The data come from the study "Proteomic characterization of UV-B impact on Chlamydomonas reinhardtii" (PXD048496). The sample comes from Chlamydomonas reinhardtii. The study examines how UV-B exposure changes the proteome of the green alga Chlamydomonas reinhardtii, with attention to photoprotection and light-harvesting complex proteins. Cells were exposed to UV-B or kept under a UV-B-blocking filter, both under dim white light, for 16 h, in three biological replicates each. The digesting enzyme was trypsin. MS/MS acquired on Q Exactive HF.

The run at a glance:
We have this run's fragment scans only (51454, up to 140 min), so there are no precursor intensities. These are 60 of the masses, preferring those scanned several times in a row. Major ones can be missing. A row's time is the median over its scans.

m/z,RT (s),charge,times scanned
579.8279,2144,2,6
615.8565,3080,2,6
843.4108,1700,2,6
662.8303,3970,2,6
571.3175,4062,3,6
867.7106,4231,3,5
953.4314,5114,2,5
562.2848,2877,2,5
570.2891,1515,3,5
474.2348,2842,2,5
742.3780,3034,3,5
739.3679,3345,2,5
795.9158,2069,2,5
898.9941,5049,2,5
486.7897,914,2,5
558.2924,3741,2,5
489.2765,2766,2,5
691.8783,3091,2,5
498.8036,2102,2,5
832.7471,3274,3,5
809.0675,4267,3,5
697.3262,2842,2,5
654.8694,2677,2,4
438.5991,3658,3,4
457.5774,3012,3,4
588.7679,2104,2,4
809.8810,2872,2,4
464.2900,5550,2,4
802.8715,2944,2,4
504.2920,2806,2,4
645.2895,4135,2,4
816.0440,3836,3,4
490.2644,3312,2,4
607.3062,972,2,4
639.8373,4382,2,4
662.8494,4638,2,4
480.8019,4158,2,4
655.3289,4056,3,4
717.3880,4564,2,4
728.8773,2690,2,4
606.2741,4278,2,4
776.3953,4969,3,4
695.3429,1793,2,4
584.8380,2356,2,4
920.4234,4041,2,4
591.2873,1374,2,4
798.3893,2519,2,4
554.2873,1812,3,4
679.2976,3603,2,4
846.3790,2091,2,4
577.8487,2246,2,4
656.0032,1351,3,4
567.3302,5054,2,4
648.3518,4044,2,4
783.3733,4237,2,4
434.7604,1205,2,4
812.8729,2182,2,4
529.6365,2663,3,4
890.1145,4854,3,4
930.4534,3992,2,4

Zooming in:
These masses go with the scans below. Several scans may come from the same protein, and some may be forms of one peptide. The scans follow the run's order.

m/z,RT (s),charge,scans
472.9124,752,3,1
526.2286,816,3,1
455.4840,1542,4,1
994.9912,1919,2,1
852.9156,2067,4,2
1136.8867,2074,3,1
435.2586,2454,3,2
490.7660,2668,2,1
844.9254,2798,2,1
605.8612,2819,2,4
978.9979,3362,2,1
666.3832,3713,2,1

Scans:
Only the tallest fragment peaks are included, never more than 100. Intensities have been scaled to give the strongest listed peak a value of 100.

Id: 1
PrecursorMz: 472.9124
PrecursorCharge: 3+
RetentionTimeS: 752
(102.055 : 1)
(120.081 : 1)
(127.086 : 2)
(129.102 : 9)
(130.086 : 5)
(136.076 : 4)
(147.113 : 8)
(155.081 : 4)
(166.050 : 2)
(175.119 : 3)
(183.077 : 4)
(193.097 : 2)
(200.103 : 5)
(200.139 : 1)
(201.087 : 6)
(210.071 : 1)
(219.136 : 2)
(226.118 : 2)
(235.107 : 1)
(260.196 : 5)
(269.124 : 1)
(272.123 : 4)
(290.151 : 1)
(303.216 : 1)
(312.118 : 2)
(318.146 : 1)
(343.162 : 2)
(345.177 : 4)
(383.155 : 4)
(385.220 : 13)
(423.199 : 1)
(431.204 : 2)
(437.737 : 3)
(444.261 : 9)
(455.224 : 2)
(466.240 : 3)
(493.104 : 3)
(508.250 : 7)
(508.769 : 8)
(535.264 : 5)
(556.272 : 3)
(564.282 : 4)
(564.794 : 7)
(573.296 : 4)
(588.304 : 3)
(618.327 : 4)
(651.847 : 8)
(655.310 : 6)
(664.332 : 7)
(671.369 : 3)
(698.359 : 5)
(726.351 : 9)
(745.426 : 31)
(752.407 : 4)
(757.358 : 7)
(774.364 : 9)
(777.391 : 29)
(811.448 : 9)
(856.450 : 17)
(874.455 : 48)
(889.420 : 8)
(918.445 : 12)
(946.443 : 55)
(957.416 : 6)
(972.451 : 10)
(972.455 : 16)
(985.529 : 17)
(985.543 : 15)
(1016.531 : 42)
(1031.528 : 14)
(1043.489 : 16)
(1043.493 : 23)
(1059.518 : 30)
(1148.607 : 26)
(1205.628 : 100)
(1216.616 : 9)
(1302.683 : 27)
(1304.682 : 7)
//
Interpreted peaks:
| m/z | ion |
|---|---|
| 147.113 | y1 |
| 260.196 | y2 |
| 671.369 | y6 |
| 985.543 | y9 |
| 1148.607 | y10 |
| 1205.628 | y11 |
| 1302.683 | y12 |
| 651.847 | y12(2+) |
| 269.124 | b4 |
| 972.455 | b10 |
| 129.102 | y1-H2O |
| 130.086 | y1-NH3 |
| 318.146 | PGY internal |
| 102.055 | E immonium |
| 136.076 | Y immonium |
Ranking: {"GGPGYSARPENALK": "98%"}

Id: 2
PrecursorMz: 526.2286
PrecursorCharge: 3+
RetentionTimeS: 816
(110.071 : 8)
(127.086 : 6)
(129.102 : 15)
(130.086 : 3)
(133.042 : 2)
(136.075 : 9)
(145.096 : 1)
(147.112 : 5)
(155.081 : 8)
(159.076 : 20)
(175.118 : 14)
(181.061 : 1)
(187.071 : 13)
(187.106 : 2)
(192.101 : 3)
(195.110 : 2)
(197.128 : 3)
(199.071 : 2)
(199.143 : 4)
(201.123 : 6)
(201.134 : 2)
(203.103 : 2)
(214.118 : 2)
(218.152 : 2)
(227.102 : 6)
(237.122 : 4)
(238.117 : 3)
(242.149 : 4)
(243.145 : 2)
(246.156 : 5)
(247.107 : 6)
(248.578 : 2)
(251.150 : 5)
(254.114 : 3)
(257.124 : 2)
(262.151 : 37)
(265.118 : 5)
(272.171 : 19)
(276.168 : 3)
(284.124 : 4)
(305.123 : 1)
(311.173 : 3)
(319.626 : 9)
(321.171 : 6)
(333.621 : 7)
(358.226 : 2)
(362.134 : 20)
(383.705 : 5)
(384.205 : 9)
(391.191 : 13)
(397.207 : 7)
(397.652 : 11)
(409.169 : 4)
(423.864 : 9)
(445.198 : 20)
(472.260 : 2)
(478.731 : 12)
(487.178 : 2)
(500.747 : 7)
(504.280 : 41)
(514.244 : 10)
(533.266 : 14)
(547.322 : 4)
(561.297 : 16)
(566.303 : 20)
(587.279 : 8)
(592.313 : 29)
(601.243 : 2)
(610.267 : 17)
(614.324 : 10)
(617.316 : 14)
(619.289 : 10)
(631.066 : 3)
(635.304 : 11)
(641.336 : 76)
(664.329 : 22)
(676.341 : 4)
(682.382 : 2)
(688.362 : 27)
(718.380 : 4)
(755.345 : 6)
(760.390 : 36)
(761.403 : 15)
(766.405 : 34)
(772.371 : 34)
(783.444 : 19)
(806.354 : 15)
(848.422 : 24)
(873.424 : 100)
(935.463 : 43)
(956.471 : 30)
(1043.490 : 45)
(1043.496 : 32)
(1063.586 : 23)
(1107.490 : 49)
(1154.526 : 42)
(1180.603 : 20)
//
Interpreted peaks:
| m/z | ion |
|---|---|
| 175.118 | y1 |
| 262.151 | y2 |
| 391.191 | y3 |
| 504.280 | y4 |
| 641.336 | y5 |
| 321.171 | y5(2+) |
| 772.371 | y6 |
| 873.424 | y7 |
| 1107.490 | y9 |
| 445.198 | y11(3+) |
| 187.071 | b2 |
| 755.345 | y6-NH3 |
| 1043.490 | y9-CH4SO |
| 159.076 | a2 |
| 284.124 | GPE internal |
| 110.071 | H immonium |
Ranking: {"DAGPESM(+15.99)TMHLESR": "99%"}

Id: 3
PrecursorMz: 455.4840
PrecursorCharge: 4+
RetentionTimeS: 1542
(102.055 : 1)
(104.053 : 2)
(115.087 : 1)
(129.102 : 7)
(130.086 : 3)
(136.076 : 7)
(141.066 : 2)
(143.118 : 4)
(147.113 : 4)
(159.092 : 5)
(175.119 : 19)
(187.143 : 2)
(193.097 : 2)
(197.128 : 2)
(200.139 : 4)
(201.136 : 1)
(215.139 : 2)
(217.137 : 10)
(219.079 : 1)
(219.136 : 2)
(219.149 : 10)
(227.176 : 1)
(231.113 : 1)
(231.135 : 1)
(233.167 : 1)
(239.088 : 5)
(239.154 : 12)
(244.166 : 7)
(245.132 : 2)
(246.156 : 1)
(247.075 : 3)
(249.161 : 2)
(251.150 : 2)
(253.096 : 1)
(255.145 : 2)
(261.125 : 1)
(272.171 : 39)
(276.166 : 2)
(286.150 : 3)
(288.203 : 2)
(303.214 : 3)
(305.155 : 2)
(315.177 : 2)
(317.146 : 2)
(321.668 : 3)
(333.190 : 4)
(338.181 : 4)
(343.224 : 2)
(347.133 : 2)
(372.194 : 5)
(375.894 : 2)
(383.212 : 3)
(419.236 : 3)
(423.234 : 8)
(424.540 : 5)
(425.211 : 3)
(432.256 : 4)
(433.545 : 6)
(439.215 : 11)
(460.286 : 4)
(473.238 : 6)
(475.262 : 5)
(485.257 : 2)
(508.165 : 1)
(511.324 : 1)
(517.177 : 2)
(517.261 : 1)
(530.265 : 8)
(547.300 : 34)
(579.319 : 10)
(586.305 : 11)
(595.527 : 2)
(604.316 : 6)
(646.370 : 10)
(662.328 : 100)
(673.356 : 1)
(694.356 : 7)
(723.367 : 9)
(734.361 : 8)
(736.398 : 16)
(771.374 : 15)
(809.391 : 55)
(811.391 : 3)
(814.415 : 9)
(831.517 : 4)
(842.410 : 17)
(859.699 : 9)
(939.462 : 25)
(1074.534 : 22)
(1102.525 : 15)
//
Interpreted peaks:
| m/z | ion |
|---|---|
| 147.113 | y1 |
| 333.190 | y2 |
| 475.262 | y4 |
| 321.668 | b5(2+) |
| 771.374 | b6 |
| 842.410 | b7 |
| 939.462 | b8 |
| 1102.525 | b9 |
| 129.102 | y1-H2O |
| 130.086 | y1-NH3 |
| 814.415 | a7 |
| 1074.534 | a9 |
| 102.055 | E immonium |
| 136.076 | Y immonium |
| 159.092 | W immonium |
Ranking: {"ARREEEAPYLEAAWK": "99%"}

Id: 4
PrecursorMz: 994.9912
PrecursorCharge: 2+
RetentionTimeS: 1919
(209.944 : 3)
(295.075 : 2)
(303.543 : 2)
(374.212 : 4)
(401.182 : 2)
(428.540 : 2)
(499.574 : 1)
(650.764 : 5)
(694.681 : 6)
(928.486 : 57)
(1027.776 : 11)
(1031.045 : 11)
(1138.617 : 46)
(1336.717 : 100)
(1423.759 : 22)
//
Interpreted peaks:
| m/z | ion |
|---|---|
| 374.212 | y3 |
| 928.486 | y9 |
| 1138.617 | y11 |
| 1336.717 | y13 |
| 1423.759 | y14 |
| 401.182 | b4-H2O |
| 295.075 | M(+15.99)M(+15.99) internal |
Ranking: {"AVTM(+15.99)M(+15.99)SPTPLPLSAADAQR": "90%"}

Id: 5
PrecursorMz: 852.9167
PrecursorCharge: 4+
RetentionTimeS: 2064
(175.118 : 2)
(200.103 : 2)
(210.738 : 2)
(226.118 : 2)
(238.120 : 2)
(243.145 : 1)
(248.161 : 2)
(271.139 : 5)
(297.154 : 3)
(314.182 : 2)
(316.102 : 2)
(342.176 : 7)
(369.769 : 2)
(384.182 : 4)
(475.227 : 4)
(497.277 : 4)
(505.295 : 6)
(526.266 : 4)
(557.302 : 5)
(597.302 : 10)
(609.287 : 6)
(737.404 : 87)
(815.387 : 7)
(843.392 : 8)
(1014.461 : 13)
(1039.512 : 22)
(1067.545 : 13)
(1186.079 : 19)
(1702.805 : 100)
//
Interpreted peaks:
| m/z | ion |
|---|---|
| 175.118 | y1 |
| 737.404 | y6 |
| 1702.805 | y15 |
| 200.103 | b3 |
| 271.139 | b4 |
| 342.176 | b5 |
| 526.266 | b7 |
| 597.302 | b8 |
| 1039.512 | b14 |
| 243.145 | y4-H2O(2+) |
| 843.392 | y15-NH3(2+) |
| 314.182 | a5 |
Ranking: {"GAAAAPSAGAATAAPSAGAAAAAGTEGEYTDIPHSQIR": "60%"}

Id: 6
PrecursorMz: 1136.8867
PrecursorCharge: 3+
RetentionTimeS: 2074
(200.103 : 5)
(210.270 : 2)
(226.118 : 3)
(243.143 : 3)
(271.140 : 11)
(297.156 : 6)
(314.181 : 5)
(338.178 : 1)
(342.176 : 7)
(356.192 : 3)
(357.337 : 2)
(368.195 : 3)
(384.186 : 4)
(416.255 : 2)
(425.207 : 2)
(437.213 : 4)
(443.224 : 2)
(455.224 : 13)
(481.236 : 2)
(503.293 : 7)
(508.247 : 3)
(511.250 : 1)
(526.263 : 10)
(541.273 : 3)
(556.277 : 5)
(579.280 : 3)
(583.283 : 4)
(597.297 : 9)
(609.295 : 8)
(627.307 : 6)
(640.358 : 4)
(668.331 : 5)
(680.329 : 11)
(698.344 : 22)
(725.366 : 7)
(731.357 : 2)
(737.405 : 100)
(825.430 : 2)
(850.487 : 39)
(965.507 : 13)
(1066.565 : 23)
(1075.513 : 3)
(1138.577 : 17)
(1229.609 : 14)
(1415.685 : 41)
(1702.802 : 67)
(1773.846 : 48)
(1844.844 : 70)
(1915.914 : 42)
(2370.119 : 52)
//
Interpreted peaks:
| m/z | ion |
|---|---|
| 416.255 | y3 |
| 503.293 | y4 |
| 640.358 | y5 |
| 737.405 | y6 |
| 850.487 | y7 |
| 965.507 | y8 |
| 1066.565 | y9 |
| 1229.609 | y10 |
| 1415.685 | y12 |
| 1702.802 | y15 |
| 1773.846 | y16 |
| 1915.914 | y18 |
| 2370.119 | y24 |
| 200.103 | b3 |
| 271.140 | b4 |
| 342.176 | b5 |
| 526.263 | b7 |
| 597.297 | b8 |
| 725.366 | b10 |
| 243.143 | y4-H2O(2+) |
| 508.247 | b7-H2O |
| 579.280 | b8-H2O |
| 314.181 | a5 |
| 384.186 | PSAGA internal |
| 455.224 | PSAGAA internal |
Ranking: {"GAAAAPSAGAATAAPSAGAAAAAGTEGEYTDIPHSQIR": "99%"}

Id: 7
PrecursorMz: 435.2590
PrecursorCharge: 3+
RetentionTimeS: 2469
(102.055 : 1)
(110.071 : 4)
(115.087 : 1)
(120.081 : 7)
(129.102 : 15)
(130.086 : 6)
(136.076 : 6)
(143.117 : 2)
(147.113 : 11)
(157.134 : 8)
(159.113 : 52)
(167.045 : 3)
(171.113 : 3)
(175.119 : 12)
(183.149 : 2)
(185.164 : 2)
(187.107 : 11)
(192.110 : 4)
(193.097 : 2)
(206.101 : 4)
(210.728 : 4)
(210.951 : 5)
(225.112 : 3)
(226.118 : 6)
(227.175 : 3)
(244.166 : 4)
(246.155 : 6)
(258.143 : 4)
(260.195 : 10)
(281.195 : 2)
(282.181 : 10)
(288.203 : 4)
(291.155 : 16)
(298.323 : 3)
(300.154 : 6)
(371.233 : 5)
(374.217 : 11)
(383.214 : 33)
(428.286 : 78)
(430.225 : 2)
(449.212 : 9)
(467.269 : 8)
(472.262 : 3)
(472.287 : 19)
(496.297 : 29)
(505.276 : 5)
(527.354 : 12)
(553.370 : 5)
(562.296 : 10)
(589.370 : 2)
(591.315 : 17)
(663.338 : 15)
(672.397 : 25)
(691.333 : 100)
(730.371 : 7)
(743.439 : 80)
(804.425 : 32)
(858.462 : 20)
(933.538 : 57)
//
Interpreted peaks:
| m/z | ion |
|---|---|
| 147.113 | y1 |
| 260.195 | y2 |
| 428.286 | y4 |
| 527.354 | y5 |
| 933.538 | y8 |
| 467.269 | y8(2+) |
| 187.107 | b2 |
| 258.143 | b3 |
| 129.102 | y1-H2O |
| 130.086 | y1-NH3 |
| 858.462 | b8-H2O |
| 159.113 | a2 |
| 282.181 | PAL internal |
| 300.154 | ALD internal |
| 136.076 | Y immonium |
Ranking: {"SVALDKYVPALK": "99%"}

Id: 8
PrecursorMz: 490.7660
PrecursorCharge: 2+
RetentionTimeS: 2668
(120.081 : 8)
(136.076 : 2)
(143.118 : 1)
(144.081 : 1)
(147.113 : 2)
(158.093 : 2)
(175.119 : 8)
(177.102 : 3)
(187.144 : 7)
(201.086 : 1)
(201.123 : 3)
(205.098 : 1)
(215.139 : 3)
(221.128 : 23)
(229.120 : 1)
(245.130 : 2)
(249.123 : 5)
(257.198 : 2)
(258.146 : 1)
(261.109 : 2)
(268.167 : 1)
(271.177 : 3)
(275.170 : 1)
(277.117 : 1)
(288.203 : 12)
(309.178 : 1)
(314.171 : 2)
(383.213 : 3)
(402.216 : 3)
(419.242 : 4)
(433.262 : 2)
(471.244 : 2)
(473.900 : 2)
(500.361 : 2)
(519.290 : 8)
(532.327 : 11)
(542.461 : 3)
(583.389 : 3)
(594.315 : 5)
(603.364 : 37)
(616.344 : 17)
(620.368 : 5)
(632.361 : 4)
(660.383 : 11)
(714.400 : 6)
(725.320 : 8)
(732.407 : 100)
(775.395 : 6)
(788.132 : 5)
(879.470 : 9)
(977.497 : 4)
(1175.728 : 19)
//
Interpreted peaks:
| m/z | ion |
|---|---|
| 175.119 | y1 |
| 288.203 | y2 |
| 419.242 | y3 |
| 532.327 | y4 |
| 603.364 | y5 |
| 732.407 | y6 |
| 879.470 | y7 |
| 249.123 | b2 |
| 158.093 | y1-NH3 |
| 271.177 | y2-NH3 |
| 402.216 | y3-NH3 |
| 714.400 | y6-H2O |
| 221.128 | a2 |
| 201.086 | EA internal |
| 245.130 | IM internal |
| 277.117 | FE internal |
| 314.171 | EAI internal |
| 120.081 | F immonium |
Ranking: {"TFEAIMLR": "99%"}

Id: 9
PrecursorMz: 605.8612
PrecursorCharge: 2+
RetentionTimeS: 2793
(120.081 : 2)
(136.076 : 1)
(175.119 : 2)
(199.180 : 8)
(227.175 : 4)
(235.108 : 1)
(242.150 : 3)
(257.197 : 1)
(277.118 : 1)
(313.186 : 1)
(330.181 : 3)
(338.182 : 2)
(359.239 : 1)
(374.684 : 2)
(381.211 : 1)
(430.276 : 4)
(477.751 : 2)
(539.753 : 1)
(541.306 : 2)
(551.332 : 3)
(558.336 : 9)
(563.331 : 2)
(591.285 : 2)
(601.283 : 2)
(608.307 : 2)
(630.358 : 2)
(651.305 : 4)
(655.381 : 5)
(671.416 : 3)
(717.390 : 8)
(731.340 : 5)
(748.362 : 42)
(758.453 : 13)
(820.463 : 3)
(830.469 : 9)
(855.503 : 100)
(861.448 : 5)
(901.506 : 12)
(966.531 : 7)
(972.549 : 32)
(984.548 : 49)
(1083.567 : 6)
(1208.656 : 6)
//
Interpreted peaks:
| m/z | ion |
|---|---|
| 175.119 | y1 |
| 359.239 | y3 |
| 430.276 | y4 |
| 558.336 | y5 |
| 671.416 | y6 |
| 758.453 | y7 |
| 855.503 | y8 |
| 984.548 | y9 |
| 227.175 | b2 |
| 541.306 | y5-NH3 |
| 966.531 | y9-H2O |
| 199.180 | a2 |
| 242.150 | LQ internal |
| 313.186 | LQA internal |
Ranking: {"IIEPSLQALAR": "99%"}

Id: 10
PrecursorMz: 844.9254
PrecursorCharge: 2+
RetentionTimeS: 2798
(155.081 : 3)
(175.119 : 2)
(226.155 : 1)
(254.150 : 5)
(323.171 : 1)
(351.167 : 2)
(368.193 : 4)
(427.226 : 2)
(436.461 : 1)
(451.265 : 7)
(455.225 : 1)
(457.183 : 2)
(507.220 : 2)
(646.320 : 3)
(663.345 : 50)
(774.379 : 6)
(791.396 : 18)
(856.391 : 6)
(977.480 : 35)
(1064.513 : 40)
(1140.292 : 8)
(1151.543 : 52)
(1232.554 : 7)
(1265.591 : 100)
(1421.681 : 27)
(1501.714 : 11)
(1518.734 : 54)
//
Interpreted peaks:
| m/z | ion |
|---|---|
| 175.119 | y1 |
| 451.265 | y3 |
| 663.345 | y5 |
| 791.396 | y6 |
| 977.480 | y7 |
| 1064.513 | y8 |
| 1151.543 | y9 |
| 1265.591 | y10 |
| 1421.681 | y12 |
| 1518.734 | y13 |
| 646.320 | y5-NH3 |
| 774.379 | y6-NH3 |
| 1501.714 | y13-NH3 |
| 155.081 | PG internal |
| 254.150 | VPG internal |
| 368.193 | PGVN internal |
| 455.225 | PGVNS internal |
Ranking: {"AVPGVNSSWQPDYIR": "99%"}

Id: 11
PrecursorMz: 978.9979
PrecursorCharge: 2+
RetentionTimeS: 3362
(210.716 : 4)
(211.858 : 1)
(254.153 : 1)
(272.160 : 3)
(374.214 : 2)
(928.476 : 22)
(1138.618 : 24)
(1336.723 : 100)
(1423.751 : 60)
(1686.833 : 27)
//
Against scan 4, the neutral mass is about 31.99 Da lighter. The peaks in common include scan 4's y3, y9, y11, y13 and y14.
Interpreted peaks:
| m/z | ion |
|---|---|
| 374.214 | y3 |
| 928.476 | y9 |
| 1138.618 | y11 |
| 1336.723 | y13 |
| 1423.751 | y14 |
| 272.160 | b3 |
| 254.153 | b3-H2O |
Ranking: {"AVTMMSPTPLPLSAADAQR": "90%"}

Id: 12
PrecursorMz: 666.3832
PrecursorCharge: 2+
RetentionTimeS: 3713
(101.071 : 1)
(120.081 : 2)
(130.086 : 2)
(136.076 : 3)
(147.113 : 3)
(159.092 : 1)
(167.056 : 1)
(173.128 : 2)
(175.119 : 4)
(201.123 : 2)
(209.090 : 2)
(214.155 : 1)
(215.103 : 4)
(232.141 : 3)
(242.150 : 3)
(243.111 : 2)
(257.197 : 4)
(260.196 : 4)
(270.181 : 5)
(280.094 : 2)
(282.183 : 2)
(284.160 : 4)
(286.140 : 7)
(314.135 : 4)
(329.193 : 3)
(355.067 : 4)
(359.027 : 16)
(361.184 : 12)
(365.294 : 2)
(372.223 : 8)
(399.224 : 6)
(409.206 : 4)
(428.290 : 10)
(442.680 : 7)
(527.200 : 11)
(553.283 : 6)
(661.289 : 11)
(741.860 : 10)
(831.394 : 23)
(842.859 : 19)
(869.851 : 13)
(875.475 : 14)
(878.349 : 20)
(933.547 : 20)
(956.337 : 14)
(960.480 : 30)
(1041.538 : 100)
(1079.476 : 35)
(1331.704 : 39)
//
Interpreted peaks:
| m/z | ion |
|---|---|
| 147.113 | y1 |
| 260.196 | y2 |
| 428.290 | y4 |
| 933.547 | y8 |
| 215.103 | b2 |
| 286.140 | b3 |
| 399.224 | b4 |
| 130.086 | y1-NH3 |
| 136.076 | Y immonium |
Ranking: {"(+27.99)-SVALDKYVPALK": "40%"}

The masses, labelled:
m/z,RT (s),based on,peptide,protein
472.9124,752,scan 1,GGPGYSARPENALK,Eukaryotic translation initiation factor 3 subunit A (A0A2K3CZ51)
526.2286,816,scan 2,DAGPESM(+15.99)TMHLESR,Eukaryotic translation initiation factor 3 subunit A (A0A2K3CZ51)
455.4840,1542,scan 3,ARREEEAPYLEAAWK,Eukaryotic translation initiation factor 3 subunit A (A0A2K3CZ51)
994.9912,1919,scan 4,AVTM(+15.99)M(+15.99)SPTPLPLSAADAQR,Eukaryotic translation initiation factor 3 subunit A (A0A2K3CZ51)
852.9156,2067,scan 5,GAAAAPSAGAATAAPSAGAAAAAGTEGEYTDIPHSQIR (uncertain),"Acetyltransferase component of pyruvate dehydrogenase complex (A0A2K3DCF4), if the peptide is right"
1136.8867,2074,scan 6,GAAAAPSAGAATAAPSAGAAAAAGTEGEYTDIPHSQIR,Acetyltransferase component of pyruvate dehydrogenase complex (A0A2K3DCF4)
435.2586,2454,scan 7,SVALDKYVPALK,Eukaryotic translation initiation factor 3 subunit A (A0A2K3CZ51)
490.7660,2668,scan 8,TFEAIMLR,Eukaryotic translation initiation factor 3 subunit A (A0A2K3CZ51)
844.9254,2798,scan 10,AVPGVNSSWQPDYIR,Acetyltransferase component of pyruvate dehydrogenase complex (A0A2K3DCF4)
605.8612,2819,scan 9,IIEPSLQALAR,UBI1
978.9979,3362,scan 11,AVTMMSPTPLPLSAADAQR,Eukaryotic translation initiation factor 3 subunit A (A0A2K3CZ51)
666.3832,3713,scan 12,(+27.99)-SVALDKYVPALK (only a guess),"Eukaryotic translation initiation factor 3 subunit A (A0A2K3CZ51), if the peptide is right"

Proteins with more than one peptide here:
- Scans 1, 2, 3, 4, 7, 8 and 11: 6 peptides of Eukaryotic translation initiation factor 3 subunit A (CHLRE_13g564250v5, A0A2K3CZ51). These scans cover residues 7-20, 53-60, 224-237, 447-458, 543-561 and 702-716 of its 1033 residues. Scan 12 may belong here too.
- Scans 6 and 10: 2 peptides of Acetyltransferase component of pyruvate dehydrogenase complex (CHLRE_09g386735v5, A0A2K3DCF4). These scans cover residues 358-395 and 467-481 of its 623 residues. Scan 5 may belong here too.